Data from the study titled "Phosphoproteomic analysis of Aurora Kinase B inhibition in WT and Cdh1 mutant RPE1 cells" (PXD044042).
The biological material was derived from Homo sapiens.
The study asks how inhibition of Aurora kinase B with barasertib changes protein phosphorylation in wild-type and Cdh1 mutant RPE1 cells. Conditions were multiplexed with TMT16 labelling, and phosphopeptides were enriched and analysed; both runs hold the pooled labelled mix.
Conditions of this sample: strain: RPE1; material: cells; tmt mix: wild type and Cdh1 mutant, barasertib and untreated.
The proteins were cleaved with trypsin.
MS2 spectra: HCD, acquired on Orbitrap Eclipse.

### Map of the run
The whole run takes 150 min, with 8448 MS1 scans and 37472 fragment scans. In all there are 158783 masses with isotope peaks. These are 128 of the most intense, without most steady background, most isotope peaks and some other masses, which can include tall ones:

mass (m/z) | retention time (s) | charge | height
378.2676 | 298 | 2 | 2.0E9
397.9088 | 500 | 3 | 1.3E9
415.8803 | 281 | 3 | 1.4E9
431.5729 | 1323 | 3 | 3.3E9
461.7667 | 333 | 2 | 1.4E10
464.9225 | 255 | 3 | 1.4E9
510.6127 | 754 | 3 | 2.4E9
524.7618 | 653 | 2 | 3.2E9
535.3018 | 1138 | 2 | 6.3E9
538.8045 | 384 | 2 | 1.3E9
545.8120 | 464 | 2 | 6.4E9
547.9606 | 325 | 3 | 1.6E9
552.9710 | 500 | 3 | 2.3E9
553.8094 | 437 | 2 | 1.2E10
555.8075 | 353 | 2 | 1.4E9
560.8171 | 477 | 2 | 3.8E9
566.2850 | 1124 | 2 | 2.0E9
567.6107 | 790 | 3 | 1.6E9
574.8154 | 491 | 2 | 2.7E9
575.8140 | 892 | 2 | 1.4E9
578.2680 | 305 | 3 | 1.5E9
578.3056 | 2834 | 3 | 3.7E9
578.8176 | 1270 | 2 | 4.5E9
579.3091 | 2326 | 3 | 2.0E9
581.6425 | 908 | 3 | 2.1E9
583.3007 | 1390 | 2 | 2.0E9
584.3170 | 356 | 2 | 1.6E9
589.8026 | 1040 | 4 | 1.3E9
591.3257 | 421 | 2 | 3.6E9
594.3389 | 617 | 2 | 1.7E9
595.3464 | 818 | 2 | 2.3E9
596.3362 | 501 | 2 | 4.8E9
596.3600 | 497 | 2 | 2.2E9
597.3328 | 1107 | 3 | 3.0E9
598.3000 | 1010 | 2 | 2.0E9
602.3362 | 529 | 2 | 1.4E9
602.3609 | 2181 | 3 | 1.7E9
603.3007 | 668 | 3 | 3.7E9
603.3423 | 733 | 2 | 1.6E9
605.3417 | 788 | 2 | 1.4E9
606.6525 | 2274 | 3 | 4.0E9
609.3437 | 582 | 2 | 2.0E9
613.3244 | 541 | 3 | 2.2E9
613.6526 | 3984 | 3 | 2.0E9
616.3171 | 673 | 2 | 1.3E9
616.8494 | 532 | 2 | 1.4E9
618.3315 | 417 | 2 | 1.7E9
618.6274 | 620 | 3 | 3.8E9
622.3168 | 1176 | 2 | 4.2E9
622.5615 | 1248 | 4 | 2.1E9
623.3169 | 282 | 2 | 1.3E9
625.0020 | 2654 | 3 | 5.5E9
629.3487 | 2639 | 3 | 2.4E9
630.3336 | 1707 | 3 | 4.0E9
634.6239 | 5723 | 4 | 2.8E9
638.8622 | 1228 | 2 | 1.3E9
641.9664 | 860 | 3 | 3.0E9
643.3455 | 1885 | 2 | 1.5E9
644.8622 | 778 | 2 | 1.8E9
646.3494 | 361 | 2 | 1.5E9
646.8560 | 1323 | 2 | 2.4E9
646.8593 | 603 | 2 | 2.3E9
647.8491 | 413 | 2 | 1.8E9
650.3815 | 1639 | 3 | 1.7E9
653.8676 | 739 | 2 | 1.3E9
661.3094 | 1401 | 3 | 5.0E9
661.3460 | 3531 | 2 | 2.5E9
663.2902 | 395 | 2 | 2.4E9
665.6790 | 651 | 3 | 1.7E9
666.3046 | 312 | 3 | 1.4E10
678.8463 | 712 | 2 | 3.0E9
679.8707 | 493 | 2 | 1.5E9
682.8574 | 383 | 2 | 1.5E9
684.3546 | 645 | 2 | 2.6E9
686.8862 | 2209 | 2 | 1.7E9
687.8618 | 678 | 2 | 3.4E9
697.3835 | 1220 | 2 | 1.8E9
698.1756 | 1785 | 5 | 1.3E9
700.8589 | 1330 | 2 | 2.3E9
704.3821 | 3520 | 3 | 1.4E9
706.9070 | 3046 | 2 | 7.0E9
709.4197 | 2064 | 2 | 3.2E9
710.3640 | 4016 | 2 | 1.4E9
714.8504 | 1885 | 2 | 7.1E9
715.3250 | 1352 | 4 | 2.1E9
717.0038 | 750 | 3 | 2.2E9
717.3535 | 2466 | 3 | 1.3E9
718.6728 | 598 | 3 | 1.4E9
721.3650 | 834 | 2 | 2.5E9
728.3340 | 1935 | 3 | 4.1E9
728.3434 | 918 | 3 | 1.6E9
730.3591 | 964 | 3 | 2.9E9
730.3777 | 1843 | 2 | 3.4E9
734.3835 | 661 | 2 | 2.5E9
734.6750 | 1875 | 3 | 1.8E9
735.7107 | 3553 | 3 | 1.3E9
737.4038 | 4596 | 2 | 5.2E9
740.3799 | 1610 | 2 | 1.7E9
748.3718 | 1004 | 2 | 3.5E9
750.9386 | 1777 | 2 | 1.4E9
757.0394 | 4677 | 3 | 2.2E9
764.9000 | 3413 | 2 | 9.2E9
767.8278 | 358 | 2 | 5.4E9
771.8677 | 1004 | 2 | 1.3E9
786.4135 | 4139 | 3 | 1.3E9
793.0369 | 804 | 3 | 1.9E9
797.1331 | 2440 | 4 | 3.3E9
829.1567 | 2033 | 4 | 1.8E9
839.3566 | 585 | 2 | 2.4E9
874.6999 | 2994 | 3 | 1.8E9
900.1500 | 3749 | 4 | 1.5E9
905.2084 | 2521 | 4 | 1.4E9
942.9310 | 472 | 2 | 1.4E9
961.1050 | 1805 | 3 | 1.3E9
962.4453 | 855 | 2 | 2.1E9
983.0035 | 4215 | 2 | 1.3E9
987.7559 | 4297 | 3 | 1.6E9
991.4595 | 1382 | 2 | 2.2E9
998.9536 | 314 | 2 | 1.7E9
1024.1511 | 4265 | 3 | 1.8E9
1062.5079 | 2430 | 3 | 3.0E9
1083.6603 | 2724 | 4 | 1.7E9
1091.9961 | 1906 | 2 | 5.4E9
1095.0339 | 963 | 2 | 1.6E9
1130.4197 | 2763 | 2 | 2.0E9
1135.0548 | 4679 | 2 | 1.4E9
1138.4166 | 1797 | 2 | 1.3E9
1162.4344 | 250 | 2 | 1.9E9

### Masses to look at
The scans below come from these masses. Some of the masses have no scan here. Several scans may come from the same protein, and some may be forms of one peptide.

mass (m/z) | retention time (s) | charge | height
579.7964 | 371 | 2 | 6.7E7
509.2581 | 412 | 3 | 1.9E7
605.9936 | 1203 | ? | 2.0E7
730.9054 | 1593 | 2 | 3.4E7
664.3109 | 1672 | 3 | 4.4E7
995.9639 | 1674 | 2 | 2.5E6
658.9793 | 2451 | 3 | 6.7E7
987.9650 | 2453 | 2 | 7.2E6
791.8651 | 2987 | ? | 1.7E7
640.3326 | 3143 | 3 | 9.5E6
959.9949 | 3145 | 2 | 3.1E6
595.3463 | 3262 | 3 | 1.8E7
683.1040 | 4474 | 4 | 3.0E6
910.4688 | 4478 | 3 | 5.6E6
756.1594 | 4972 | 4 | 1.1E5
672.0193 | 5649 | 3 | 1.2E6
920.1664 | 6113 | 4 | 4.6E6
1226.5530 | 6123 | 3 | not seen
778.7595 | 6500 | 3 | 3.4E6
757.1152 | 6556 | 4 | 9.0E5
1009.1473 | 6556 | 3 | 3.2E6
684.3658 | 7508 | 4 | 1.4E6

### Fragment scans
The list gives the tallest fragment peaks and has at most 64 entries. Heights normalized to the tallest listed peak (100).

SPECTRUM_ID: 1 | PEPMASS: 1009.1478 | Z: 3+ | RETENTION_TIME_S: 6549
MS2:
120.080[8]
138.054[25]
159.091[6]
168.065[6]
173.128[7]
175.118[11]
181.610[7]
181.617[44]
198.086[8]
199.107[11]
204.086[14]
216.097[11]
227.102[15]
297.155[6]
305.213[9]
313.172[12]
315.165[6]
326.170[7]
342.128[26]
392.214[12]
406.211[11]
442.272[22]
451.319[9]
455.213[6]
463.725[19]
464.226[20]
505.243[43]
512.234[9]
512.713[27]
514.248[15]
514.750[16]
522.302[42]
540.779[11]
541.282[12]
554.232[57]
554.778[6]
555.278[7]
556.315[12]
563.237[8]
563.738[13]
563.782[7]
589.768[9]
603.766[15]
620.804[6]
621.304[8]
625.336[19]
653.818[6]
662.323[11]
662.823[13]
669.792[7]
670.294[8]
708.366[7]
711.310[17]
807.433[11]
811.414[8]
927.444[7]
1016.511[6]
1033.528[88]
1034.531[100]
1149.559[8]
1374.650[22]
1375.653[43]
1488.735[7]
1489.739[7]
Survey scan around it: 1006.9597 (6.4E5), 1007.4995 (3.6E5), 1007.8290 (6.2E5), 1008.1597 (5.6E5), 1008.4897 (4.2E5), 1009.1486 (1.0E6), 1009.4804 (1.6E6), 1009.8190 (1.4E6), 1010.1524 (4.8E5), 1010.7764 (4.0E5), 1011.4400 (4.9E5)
Annotation:
y1	175.118
y4	522.302
y6	708.366
y7	807.433
y9	1033.528
y12	1374.650
b1	442.272
b2	556.315
b5++	512.713
b6++	563.237
b8++	669.792
y9-NH3	1016.511
b3-H3PO4	625.336
b3-H3PO4++	313.172
b4-H3PO4	811.414
b4-H3PO4++	406.211
b5-H3PO4++	463.725
b6-H3PO4++	514.248
b6-H2O++	554.232
b7-H3PO4++	563.782
b7-H2O++	603.766
b8-H3PO4++	620.804
b9-H2O++	711.310
NT-H2O internal	198.086
PE-CO internal	199.107
NT internal	216.097
PE internal	227.102
TVN-H2O internal	297.155
TVN internal	315.165
PEV internal	326.170
PED internal	342.128
LPED internal	455.213
PEVAD internal	512.234
imm(F)	120.080
imm(W)	159.091
cleaved tag	305.213
b5-H3PO4++ M+1	464.226
b6-H3PO4++ M+1	514.750
b8-H3PO4++ M+1	621.304
b8++ M+1	670.294
y9 M+1	1034.531
Top hit: (+304.21)-HNS(+79.97)WDTVNTVLPEDPEVADLFSR
Match confidence: 99%

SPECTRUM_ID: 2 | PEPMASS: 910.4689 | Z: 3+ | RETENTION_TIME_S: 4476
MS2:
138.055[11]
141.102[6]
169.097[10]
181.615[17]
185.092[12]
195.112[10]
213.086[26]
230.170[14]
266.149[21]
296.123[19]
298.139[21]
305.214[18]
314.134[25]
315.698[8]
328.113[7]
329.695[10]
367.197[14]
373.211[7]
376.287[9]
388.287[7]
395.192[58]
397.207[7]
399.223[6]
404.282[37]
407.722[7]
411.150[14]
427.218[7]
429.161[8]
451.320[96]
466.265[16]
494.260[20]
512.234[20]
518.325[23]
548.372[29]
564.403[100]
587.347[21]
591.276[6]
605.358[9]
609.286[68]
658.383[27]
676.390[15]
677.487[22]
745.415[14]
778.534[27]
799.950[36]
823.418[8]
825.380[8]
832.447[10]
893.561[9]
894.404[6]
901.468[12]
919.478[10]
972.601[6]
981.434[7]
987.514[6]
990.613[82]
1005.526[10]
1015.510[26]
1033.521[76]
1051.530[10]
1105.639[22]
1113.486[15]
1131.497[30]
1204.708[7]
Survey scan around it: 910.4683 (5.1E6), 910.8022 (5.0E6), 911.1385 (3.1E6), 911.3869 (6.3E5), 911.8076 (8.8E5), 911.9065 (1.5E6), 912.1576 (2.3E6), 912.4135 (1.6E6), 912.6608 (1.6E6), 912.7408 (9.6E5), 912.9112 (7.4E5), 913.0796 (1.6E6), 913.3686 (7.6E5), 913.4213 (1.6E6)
Annotation:
y1	451.320
y2	564.403
y3	677.487
y4	778.534
y5	893.561
y6	990.613
y7	1105.639
y8	1204.708
y12++	799.950
b1	404.282
b2	518.325
b3	605.358
b4	676.390
b8	1131.497
y6-H2O	972.601
b3-H2O	587.347
b4-H2O	658.383
b5-H3PO4	745.415
b5-H2O	825.380
b6-H3PO4	832.447
b7-H3PO4	919.478
b8-H3PO4	1033.521
b8-H2O	1113.486
a1	376.287
PA-CO internal	141.102
PA internal	169.097
DP-CO internal	185.092
PP internal	195.112
DP internal	213.086
PPA internal	266.149
PDT-H2O internal	296.123
PAE internal	298.139
PDT internal	314.134
DPD internal	328.113
PPAE internal	395.192
PAEV internal	397.207
PDTI internal	427.218
DPDT internal	429.161
PPAEV internal	494.260
PAEVD internal	512.234
PPAEVD internal	609.286
cleaved tag	305.214
Top hit: (+304.21)-VNSAS(+79.97)SSNPPAEVDPDTILK(+304.21)
Match confidence: 45%
Not ruled out: (+304.21)-VNS(+79.97)ASSSNPPAEVDPDTILK(+304.21) 45%

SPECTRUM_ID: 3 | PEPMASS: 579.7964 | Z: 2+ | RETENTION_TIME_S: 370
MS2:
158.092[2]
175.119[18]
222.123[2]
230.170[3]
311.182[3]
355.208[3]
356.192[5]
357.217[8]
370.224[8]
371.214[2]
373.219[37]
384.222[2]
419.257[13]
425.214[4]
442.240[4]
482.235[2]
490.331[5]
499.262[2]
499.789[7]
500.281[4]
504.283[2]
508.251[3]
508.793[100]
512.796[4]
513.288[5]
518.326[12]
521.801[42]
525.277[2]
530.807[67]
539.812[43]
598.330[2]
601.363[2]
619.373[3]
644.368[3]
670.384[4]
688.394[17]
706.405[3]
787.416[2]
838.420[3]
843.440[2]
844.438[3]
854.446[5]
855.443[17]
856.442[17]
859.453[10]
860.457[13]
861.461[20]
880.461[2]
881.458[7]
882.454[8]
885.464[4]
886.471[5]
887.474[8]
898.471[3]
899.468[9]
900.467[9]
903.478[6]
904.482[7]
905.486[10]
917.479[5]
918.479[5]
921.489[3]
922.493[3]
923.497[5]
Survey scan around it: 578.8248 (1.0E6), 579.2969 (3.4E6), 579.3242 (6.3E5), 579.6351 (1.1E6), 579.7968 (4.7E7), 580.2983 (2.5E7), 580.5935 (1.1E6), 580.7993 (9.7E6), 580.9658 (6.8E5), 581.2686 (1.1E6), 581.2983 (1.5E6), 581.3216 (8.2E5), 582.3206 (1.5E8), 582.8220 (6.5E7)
Annotation:
y1	175.119
y3	373.219
b1	419.257
b2	518.326
b3	619.373
y1-NH3	158.092
y3-H2O	355.208
y3-NH3	356.192
y4-H3PO4	442.240
b3-H2O	601.363
b4-H3PO4	688.394
a2	490.331
precursor-H3PO4++	530.807
Top hit: (+304.21)-NVTS(+79.97)PTR
Match confidence: 98%

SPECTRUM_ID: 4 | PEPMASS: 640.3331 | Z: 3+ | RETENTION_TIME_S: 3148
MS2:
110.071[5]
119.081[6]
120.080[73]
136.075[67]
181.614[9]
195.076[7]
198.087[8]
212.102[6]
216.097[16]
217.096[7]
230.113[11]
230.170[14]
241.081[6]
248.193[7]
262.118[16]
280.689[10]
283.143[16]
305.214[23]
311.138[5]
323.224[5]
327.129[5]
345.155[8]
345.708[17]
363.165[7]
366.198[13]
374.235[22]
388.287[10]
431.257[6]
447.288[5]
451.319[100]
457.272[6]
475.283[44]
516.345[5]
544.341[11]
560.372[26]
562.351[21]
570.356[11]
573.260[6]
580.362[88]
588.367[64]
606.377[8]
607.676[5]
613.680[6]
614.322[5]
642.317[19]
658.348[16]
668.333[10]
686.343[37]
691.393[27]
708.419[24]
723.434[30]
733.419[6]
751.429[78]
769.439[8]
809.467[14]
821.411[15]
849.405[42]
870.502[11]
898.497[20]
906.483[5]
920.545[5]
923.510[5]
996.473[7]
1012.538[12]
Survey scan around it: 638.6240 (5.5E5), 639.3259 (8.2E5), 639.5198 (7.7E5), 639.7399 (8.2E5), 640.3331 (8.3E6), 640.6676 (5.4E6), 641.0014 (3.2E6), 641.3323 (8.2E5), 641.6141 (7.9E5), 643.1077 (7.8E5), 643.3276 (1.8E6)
Annotation:
y1	451.319
y2	580.362
y3	708.419
y4	809.467
y5	923.510
b2	573.260
b3	686.343
b4	849.405
b5	996.473
y2-H2O	562.351
y3-NH3	691.393
y3-H2O++	345.708
y5-NH3	906.483
b2-H3PO4	475.283
b3-H3PO4	588.367
b3-H2O	668.333
b4-H3PO4	751.429
b5-H3PO4	898.497
b6-H3PO4	1012.538
a3	658.348
a4	821.411
precursor-H3PO4+++	607.676
NT-H2O internal	198.087
TQ-H2O internal	212.102
NT internal	216.097
TQ internal	230.113
FN internal	262.118
YF-CO internal	283.143
YF internal	311.138
FNT-H2O internal	345.155
FNT internal	363.165
imm(F)	120.080
imm(Y)	136.075
cleaved tag	305.214
Top hit: (+304.21)-S(+79.97)TLYFNTQEK(+304.21)
Match confidence: 98%

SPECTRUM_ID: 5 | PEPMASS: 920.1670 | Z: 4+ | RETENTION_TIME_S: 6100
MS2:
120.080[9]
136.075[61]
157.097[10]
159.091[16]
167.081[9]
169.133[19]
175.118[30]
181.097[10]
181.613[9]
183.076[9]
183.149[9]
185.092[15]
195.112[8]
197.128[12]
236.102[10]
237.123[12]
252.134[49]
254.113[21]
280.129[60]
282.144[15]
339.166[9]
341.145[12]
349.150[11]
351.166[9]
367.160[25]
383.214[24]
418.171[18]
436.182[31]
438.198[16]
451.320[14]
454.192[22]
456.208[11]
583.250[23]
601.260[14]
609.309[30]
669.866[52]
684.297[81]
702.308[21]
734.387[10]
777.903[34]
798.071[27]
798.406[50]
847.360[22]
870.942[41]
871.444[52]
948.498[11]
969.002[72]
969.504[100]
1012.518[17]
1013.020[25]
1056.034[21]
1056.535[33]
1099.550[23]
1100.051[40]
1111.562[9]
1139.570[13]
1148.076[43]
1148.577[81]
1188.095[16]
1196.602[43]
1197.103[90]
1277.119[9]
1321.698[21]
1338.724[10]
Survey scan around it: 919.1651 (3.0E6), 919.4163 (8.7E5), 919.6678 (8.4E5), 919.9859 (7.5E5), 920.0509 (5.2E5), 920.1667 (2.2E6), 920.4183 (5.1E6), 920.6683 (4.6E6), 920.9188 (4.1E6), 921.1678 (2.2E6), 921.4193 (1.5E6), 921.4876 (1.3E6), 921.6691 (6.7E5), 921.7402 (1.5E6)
Annotation:
y1	175.118
y3	383.214
y5	609.309
y11	1338.724
y11++	669.866
y12++	734.387
y13++	777.903
y14++	870.942
y16++	969.002
y17++	1012.518
y18++	1056.034
y19++	1099.550
y20++	1148.076
y21++	1196.602
y21+++	798.071
y8-NH3	948.498
y9-NH3	1111.562
y11-NH3	1321.698
y20-NH3++	1139.570
y21-NH3++	1188.095
b2-H3PO4	183.076
b3-H3PO4	280.129
b4-H3PO4	367.160
b5-H3PO4	454.192
b6-H3PO4	601.260
b7-H3PO4	702.308
PS-CO internal	157.097
PS-H2O internal	167.081
PV-CO internal	169.133
PS internal	185.092
PP internal	195.112
PV internal	197.128
PPS internal	282.144
PPSSS internal	456.208
imm(F)	120.080
imm(Y)	136.075
imm(W)	159.091
y21+++ M+1	798.406
y14++ M+1	871.444
y16++ M+1	969.504
y17++ M+1	1013.020
y18++ M+1	1056.535
y19++ M+1	1100.051
y20++ M+1	1148.577
y21++ M+1	1197.103
Top hit: (+42.01)-AS(+79.97)PSSFTYYC(+57.02)PPSSSPVWSEPLYSLRPEHAR
Match confidence: 95%

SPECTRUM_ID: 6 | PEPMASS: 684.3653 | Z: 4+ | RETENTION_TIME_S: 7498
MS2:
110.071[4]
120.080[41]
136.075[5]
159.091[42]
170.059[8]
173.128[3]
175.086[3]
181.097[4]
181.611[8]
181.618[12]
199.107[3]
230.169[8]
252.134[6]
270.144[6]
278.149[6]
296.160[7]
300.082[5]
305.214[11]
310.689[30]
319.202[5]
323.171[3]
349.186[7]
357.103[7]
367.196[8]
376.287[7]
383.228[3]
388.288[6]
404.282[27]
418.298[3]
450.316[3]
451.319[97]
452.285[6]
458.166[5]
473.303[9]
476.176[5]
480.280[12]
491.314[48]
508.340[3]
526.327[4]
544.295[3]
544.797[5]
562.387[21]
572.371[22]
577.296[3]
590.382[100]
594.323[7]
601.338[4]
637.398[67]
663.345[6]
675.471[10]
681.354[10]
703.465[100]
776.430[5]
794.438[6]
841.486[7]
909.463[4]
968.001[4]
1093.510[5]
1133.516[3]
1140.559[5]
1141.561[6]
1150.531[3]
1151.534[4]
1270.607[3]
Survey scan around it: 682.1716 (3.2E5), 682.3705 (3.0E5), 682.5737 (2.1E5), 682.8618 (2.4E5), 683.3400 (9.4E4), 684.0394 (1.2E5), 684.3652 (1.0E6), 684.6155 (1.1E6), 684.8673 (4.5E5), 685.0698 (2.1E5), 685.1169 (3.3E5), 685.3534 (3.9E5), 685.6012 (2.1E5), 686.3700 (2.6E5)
Annotation:
y1	451.319
y2	637.398
y2++	319.202
y4	841.486
b1	404.282
b2	491.314
b3	590.382
b4	703.465
y2-NH3++	310.689
y7-H2O	1140.559
b2-H2O	473.303
b3-H2O	572.371
a1	376.287
a3	562.387
a4	675.471
imm(F)	120.080
imm(W)	159.091
cleaved tag	305.214
y7-H2O M+1	1141.561
Top hit: (+304.21)-VSVIPPT(+79.97)ALNSIDSDGFWK(+304.21)
Match confidence: 65%
Not ruled out: (+304.21)-VSVIPPTALNSIDS(+79.97)DGFWK(+304.21) 15%; (+304.21)-VSVIPPTALNS(+79.97)IDSDGFWK(+304.21) 5%

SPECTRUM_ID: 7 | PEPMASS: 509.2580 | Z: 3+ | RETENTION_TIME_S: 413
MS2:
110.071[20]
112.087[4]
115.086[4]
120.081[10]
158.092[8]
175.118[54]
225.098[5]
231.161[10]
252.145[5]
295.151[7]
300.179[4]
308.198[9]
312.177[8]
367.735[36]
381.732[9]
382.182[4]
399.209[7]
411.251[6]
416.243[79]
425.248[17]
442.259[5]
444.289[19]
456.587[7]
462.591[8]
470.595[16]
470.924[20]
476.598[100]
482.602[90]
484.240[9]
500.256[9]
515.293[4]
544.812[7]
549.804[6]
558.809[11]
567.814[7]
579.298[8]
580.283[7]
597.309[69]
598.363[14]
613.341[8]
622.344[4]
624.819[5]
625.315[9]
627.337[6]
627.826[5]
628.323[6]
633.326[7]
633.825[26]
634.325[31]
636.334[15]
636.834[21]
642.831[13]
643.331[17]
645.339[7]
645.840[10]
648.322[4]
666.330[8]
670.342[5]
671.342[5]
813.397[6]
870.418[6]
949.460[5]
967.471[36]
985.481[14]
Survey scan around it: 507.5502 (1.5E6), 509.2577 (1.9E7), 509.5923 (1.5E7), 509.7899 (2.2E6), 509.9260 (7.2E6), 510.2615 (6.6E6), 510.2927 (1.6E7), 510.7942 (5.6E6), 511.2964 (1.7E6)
Annotation:
y1	175.118
y2	312.177
y3	399.209
y4	500.256
y5	597.309
b1++	231.161
b3++	308.198
b4++	381.732
y1-NH3	158.092
y2-NH3	295.151
y3-NH3	382.182
y5-H2O	579.298
y5-NH3	580.283
y6-H3PO4	666.330
y7-H3PO4	813.397
y8-H3PO4	870.418
y9-H3PO4	967.471
y9-H3PO4++	484.240
b3-NH3	598.363
b5-H3PO4++	416.243
b7-H3PO4++	515.293
b8-H3PO4++	558.809
b9-H3PO4++	627.337
precursor-H3PO4+++	476.598
SH internal	225.098
imm(H)	110.071
imm(R-NH3)	112.087
imm(F)	120.081
Top hit: (+304.21)-RPGFS(+79.97)PTSHR
Match confidence: 99%

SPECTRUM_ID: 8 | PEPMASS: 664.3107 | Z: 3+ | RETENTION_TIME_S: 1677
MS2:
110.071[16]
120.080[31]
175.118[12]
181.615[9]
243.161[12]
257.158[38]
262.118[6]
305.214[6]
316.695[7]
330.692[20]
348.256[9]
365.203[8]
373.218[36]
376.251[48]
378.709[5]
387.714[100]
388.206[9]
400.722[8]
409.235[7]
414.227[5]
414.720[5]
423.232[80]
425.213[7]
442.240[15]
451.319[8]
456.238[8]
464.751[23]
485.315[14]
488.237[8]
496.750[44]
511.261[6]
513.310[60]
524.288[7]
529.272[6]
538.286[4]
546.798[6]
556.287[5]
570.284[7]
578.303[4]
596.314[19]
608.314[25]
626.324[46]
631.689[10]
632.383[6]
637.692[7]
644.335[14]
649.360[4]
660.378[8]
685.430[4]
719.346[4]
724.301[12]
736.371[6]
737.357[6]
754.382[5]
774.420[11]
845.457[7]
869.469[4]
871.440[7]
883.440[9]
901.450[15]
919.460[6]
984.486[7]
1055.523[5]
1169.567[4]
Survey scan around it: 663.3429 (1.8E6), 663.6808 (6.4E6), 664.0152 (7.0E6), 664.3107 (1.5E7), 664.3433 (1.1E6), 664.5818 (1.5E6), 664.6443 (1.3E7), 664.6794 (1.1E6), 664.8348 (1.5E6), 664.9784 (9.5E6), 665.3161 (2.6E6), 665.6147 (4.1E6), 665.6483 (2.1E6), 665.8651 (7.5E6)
Annotation:
y1	175.118
y3	373.218
y6	724.301
b1	376.251
b2	513.310
b2++	257.158
b3	660.378
b3++	330.692
b4	774.420
b4++	387.714
b5	845.457
b5++	423.232
b6++	496.750
b7++	570.284
y4-H3PO4	442.240
y5-H3PO4	529.272
y6-H3PO4	626.324
y7-H3PO4	754.382
y8-H3PO4	901.450
b4-H2O++	378.709
b5-H2O++	414.227
b5-NH3++	414.720
b6-NH3++	488.237
a1	348.256
a2	485.315
a3	632.383
FN internal	262.118
imm(H)	110.071
imm(F)	120.080
cleaved tag	305.214
Top hit: (+304.21)-AHFNAM(+15.99)FQPSS(+79.97)PTR
Match confidence: 95%

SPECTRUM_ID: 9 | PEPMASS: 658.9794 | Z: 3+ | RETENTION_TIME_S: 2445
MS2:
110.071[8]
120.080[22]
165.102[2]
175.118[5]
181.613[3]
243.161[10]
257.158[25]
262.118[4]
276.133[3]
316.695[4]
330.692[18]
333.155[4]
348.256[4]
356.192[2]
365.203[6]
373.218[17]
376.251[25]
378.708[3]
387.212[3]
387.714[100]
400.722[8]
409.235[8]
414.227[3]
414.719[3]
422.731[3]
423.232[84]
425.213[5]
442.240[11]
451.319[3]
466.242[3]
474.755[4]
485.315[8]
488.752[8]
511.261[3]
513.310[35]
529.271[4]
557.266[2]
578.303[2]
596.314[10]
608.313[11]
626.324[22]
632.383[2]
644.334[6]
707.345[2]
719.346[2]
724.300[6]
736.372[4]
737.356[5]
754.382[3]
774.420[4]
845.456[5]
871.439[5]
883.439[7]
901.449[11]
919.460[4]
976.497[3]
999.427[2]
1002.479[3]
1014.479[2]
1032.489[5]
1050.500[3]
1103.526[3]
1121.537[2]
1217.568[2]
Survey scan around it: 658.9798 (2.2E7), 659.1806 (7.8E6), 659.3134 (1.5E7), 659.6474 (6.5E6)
Compared with scan 8, the neutral mass is about 15.99 Da lighter. Recurring here: scan 8's b3++, b4, b4++, b5, b5++, y1, y3 and y6. Moved by the same mass, divided by the ion's charge: scan 8's b6++ to 488.752.
Annotation:
y1	175.118
y3	373.218
y6	724.300
y8	999.427
b1	376.251
b2	513.310
b2++	257.158
b3++	330.692
b4	774.420
b4++	387.714
b5	845.456
b5++	423.232
b6	976.497
b6++	488.752
y3-NH3	356.192
y4-H3PO4	442.240
y5-H3PO4	529.271
y7-H3PO4	754.382
y8-H3PO4	901.449
y9-H3PO4	1032.489
y10-H3PO4	1103.526
y11-H3PO4	1217.568
b4-H2O++	378.708
b5-H2O++	414.227
b5-NH3++	414.719
a1	348.256
a2	485.315
a3	632.383
FN internal	262.118
FQ internal	276.133
FNA internal	333.155
imm(H)	110.071
imm(F)	120.080
Top hit: (+304.21)-AHFNAMFQPSS(+79.97)PTR
Match confidence: 95%

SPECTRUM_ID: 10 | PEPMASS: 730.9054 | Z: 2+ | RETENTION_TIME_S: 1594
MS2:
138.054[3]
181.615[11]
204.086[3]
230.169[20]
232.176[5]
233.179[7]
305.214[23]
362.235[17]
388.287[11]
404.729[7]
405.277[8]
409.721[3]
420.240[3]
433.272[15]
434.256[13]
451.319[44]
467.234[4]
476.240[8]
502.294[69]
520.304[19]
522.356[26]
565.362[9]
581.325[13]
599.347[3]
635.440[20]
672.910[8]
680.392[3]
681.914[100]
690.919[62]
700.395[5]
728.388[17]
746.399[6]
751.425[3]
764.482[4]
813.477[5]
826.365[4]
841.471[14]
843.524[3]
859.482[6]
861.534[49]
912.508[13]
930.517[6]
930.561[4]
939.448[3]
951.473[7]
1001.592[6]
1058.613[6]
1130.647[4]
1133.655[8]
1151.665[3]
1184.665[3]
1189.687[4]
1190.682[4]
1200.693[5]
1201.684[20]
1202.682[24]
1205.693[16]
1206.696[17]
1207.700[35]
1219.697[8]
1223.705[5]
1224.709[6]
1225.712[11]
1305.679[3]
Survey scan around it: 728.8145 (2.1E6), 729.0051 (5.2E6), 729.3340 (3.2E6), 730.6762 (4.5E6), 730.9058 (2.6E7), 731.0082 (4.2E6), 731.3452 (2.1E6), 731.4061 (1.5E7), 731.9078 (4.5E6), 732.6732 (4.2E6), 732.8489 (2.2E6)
Annotation:
y1	451.319
y2	522.356
y3	635.440
y4	764.482
y5	861.534
b1	362.235
b2	433.272
b5	826.365
b6	939.448
y5-H2O	843.524
y6-H3PO4	930.561
y7-H3PO4	1001.592
b3-H3PO4	502.294
b4-H3PO4	599.347
b5-H3PO4	728.388
b6-H3PO4	841.471
b7-H3PO4	912.508
a2	405.277
precursor-H3PO4++	681.914
cleaved tag	305.214
Top hit: (+304.21)-GAS(+79.97)PELAK(+304.21)
Match confidence: 99%

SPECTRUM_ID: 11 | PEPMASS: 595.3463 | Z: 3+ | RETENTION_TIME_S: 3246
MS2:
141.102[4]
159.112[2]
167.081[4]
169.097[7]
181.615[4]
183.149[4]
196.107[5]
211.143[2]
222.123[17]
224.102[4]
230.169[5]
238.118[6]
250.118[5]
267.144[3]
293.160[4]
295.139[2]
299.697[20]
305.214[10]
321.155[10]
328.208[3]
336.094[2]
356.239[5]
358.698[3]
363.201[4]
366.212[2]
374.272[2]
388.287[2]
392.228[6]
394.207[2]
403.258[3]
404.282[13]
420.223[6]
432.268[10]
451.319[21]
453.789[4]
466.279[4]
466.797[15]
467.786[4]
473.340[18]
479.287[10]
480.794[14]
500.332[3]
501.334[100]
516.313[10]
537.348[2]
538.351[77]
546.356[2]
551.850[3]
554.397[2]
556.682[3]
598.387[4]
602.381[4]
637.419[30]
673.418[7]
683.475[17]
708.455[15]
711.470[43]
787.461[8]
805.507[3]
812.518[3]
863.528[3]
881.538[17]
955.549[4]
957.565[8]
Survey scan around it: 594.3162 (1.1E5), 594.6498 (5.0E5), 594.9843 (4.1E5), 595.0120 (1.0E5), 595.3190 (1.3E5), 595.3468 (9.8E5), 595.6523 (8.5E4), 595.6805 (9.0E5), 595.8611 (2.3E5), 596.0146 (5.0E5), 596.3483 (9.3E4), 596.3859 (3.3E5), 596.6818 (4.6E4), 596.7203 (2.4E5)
Annotation: no ion series assigned
Top hit: unassigned

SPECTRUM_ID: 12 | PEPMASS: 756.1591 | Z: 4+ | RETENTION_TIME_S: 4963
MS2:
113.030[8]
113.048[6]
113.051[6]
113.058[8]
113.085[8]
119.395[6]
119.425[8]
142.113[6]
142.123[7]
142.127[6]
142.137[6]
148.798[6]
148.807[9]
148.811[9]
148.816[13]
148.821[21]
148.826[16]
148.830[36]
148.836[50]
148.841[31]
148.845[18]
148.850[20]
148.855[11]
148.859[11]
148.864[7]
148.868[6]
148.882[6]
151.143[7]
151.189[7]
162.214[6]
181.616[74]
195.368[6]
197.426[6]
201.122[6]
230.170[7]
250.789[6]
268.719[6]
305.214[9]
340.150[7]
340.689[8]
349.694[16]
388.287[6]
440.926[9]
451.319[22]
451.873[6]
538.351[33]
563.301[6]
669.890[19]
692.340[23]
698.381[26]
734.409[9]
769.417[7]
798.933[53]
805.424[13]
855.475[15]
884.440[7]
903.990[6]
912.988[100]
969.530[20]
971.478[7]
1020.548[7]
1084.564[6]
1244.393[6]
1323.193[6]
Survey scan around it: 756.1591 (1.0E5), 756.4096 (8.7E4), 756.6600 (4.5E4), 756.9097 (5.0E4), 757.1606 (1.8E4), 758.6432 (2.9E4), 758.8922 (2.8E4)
Annotation:
y1	451.319
y2	538.351
y3	698.381
y3++	349.694
y4	769.417
y5	884.440
y6	971.478
y7	1084.564
b2	563.301
b3	692.340
b4	805.424
b6++	669.890
b7++	734.409
b8++	798.933
b9++	855.475
b10++	912.988
b11++	969.530
y3-H2O++	340.689
b10-H2O++	903.990
LS internal	201.122
cleaved tag	305.214
Top hit: (+304.21)-EEEITK(+304.21)EEIDILSDAC(+57.02)SK(+304.21)
Match confidence: 99%

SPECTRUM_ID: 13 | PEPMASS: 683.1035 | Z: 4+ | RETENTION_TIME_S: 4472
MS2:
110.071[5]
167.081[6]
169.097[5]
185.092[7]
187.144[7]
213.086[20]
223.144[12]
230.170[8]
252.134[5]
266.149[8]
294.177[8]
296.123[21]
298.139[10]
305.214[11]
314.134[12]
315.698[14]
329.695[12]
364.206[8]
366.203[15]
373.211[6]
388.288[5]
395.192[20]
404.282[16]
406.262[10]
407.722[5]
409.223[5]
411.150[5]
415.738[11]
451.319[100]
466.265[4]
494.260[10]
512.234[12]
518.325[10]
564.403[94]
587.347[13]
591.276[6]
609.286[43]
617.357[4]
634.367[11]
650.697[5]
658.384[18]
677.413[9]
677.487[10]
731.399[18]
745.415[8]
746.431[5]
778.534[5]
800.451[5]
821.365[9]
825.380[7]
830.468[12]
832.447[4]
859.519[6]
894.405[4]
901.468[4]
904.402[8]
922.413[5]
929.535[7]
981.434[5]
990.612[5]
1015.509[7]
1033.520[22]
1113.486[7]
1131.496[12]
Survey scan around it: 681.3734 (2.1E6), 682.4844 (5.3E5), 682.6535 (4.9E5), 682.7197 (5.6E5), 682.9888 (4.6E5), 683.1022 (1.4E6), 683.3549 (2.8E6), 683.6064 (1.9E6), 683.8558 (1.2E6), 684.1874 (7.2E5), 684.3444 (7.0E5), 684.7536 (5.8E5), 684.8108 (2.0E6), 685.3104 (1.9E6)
Annotation:
y1	451.319
y2	564.403
y3	677.487
y4	778.534
y6	990.612
b1	404.282
b2	518.325
b8	1131.496
b3-H3PO4	587.347
b4-H3PO4	658.384
b5-H3PO4	745.415
b5-H2O	825.380
b6-H3PO4	832.447
b8-H3PO4	1033.520
b8-H2O	1113.486
PA internal	169.097
DP-CO internal	185.092
DP internal	213.086
PPA internal	266.149
PDT-H2O internal	296.123
PAE internal	298.139
PDT internal	314.134
PPAE internal	395.192
PPAEV internal	494.260
PAEVD internal	512.234
PPAEVD internal	609.286
cleaved tag	305.214
Top hit: (+304.21)-VNS(+79.97)ASSSNPPAEVDPDTILK(+304.21)
Match confidence: 99%

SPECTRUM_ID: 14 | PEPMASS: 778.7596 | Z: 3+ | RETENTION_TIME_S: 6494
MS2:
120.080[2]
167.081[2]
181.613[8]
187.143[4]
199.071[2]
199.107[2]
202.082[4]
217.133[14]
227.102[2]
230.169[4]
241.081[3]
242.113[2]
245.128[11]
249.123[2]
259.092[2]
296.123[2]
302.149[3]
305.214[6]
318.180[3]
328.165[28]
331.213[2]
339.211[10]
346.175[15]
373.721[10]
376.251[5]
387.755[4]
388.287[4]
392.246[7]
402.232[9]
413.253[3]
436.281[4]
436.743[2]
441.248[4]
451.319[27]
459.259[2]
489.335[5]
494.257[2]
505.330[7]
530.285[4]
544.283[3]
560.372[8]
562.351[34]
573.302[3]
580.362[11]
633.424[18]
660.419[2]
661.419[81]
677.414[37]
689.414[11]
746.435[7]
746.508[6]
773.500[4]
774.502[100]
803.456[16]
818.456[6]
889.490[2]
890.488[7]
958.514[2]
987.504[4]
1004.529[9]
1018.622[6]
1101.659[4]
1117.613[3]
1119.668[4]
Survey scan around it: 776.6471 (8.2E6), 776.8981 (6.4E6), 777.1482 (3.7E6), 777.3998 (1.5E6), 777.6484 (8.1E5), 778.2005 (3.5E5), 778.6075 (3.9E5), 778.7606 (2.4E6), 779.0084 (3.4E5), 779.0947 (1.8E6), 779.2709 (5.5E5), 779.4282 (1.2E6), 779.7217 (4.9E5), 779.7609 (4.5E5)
Annotation:
y1	451.319
y2	580.362
y3	677.414
y3++	339.211
b1	392.246
b2	505.330
b3	562.351
b4	661.419
b5	774.502
b7	1018.622
b8	1119.668
y4-H3PO4	746.435
y4-H3PO4++	373.721
y5-H3PO4	803.456
y5-H3PO4++	402.232
y6-H3PO4	890.488
y7-H3PO4	1004.529
y8-H3PO4	1117.613
b8-H2O	1101.659
a4	633.424
a5	746.508
PE-CO internal	199.107
NS internal	202.082
PF-CO internal	217.133
PE internal	227.102
PF internal	245.128
FT internal	249.123
PFT-H2O internal	328.165
PFT internal	346.175
LPFT internal	459.259
PFTLN internal	573.302
imm(F)	120.080
cleaved tag	305.214
Top hit: (+304.21)-SLGVLPFTLNSGS(+79.97)PEK(+304.21)
Match confidence: 99%

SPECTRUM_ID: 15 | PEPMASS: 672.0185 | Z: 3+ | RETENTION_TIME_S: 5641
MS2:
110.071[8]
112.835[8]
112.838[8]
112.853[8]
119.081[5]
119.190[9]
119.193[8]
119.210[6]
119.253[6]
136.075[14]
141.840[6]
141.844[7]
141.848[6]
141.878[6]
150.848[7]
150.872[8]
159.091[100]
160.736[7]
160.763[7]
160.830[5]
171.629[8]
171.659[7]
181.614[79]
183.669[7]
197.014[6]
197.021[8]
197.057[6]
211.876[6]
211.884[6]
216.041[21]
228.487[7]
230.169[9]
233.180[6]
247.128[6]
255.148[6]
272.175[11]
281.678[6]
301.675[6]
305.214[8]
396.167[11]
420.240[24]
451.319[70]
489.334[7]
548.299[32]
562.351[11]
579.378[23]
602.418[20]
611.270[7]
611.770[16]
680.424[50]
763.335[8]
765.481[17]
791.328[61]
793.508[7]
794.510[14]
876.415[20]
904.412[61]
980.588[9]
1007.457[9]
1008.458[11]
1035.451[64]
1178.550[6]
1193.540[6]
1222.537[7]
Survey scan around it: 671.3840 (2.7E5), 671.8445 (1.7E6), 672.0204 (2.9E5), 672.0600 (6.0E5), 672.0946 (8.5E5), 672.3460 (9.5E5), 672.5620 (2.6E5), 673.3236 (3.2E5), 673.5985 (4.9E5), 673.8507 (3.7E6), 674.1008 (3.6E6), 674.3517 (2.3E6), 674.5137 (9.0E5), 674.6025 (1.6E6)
Annotation:
y1	451.319
y2	579.378
y3	680.424
y4	793.508
b1	420.240
b2	548.299
b3	791.328
b4	904.412
b5	1035.451
y2-NH3	562.351
y2-NH3++	281.678
a3	763.335
a4	876.415
a5	1007.457
imm(Y)	136.075
imm(W)	159.091
imm(Y(ph))	216.041
cleaved tag	305.214
a5 M+1	1008.458
Top hit: (+304.21)-DQY(+79.97)LMWLTQK(+304.21)
Match confidence: 99%

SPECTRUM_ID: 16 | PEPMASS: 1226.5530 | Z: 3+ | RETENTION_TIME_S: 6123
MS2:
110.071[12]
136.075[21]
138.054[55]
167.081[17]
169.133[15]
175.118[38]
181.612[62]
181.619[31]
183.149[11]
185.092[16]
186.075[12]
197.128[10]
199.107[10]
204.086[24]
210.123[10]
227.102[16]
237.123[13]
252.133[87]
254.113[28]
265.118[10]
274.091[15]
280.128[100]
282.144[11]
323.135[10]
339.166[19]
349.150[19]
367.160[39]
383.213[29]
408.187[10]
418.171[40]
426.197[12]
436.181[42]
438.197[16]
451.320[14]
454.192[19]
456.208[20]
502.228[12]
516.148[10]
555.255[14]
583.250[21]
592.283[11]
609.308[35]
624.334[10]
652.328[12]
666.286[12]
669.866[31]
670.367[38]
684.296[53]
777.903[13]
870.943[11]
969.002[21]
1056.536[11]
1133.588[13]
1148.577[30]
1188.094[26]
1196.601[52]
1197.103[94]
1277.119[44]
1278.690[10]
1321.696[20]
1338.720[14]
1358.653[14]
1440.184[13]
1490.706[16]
The same neutral mass as scan 5, at another charge and at about the same time. Shared peaks include scan 5's y3, y5, y11, y11++, y13++, y14++, y16++ and y21++.
Annotation:
y1	175.118
y3	383.213
y5	609.308
y11	1338.720
y11++	669.866
y13++	777.903
y14++	870.943
y16++	969.002
y21++	1196.601
y5-NH3	592.283
y11-NH3	1321.696
y21-NH3++	1188.094
b3-H3PO4	280.128
b4-H3PO4	367.160
b5-H3PO4	454.192
PPS internal	282.144
PPSSS internal	456.208
VWSE internal	502.228
imm(H)	110.071
imm(Y)	136.075
y11++ M+1	670.367
y21++ M+1	1197.103
Top hit: (+42.01)-AS(+79.97)PSSFTYYC(+57.02)PPSSSPVWSEPLYSLRPEHAR
Match confidence: 55%
Not ruled out: (+42.01)-ASPS(+79.97)SFTYYC(+57.02)PPSSSPVWSEPLYSLRPEHAR 15%; (+42.01)-ASPSSFT(+79.97)YYC(+57.02)PPSSSPVWSEPLYSLRPEHAR 5%; (+42.01)-ASPSS(+79.97)FTYYC(+57.02)PPSSSPVWSEPLYSLRPEHAR 5%

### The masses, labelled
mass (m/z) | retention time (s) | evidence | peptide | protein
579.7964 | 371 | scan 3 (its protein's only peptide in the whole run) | (+304.21)-NVTS(+79.97)PTR | BTBD10 (rests on one peptide)
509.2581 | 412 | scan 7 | (+304.21)-RPGFS(+79.97)PTSHR | GTF3C2
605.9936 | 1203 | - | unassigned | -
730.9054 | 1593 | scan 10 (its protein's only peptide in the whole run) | (+304.21)-GAS(+79.97)PELAK(+304.21) | AFAP1L1 (rests on one peptide)
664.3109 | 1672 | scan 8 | (+304.21)-AHFNAM(+15.99)FQPSS(+79.97)PTR | GTF3C2
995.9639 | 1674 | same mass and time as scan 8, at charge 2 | (+304.21)-AHFNAM(+15.99)FQPSS(+79.97)PTR | GTF3C2
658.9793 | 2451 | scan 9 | (+304.21)-AHFNAMFQPSS(+79.97)PTR | GTF3C2
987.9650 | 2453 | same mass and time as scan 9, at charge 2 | (+304.21)-AHFNAMFQPSS(+79.97)PTR | GTF3C2
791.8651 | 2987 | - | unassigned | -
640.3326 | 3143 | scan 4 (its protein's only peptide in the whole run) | (+304.21)-S(+79.97)TLYFNTQEK(+304.21) | PIGB (rests on one peptide)
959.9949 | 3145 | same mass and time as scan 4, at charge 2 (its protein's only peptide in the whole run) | (+304.21)-S(+79.97)TLYFNTQEK(+304.21) | PIGB (rests on one peptide)
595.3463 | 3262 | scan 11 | unassigned | -
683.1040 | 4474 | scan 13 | (+304.21)-VNS(+79.97)ASSSNPPAEVDPDTILK(+304.21) | POLDIP3
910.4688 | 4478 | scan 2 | (+304.21)-VNSAS(+79.97)SSNPPAEVDPDTILK(+304.21) (site uncertain) | POLDIP3
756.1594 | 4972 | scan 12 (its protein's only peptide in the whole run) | (+304.21)-EEEITK(+304.21)EEIDILSDAC(+57.02)SK(+304.21) | LETM1 (rests on one peptide)
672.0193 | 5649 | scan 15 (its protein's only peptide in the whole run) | (+304.21)-DQY(+79.97)LMWLTQK(+304.21) | PIK3R1 (rests on one peptide)
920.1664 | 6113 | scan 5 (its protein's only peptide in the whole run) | (+42.01)-AS(+79.97)PSSFTYYC(+57.02)PPSSSPVWSEPLYSLRPEHAR | FNTB (rests on one peptide)
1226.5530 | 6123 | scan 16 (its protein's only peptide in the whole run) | (+42.01)-AS(+79.97)PSSFTYYC(+57.02)PPSSSPVWSEPLYSLRPEHAR (uncertain) | FNTB, if the peptide is right (rests on one peptide)
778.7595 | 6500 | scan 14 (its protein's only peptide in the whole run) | (+304.21)-SLGVLPFTLNSGS(+79.97)PEK(+304.21) | NCAPD3 (rests on one peptide)
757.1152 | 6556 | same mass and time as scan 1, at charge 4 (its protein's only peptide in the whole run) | (+304.21)-HNS(+79.97)WDTVNTVLPEDPEVADLFSR | ABTB2 (rests on one peptide)
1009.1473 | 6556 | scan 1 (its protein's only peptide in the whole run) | (+304.21)-HNS(+79.97)WDTVNTVLPEDPEVADLFSR | ABTB2 (rests on one peptide)
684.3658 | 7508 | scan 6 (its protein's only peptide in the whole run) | (+304.21)-VSVIPPT(+79.97)ALNSIDSDGFWK(+304.21) (site uncertain) | DGKD (rests on one peptide)

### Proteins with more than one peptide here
- Scans 7, 8 and 9: 2 peptides of General transcription factor 3C polypeptide 2 (GTF3C2, Q8WUA4). These scans cover residues 883-906 of its 911 residues.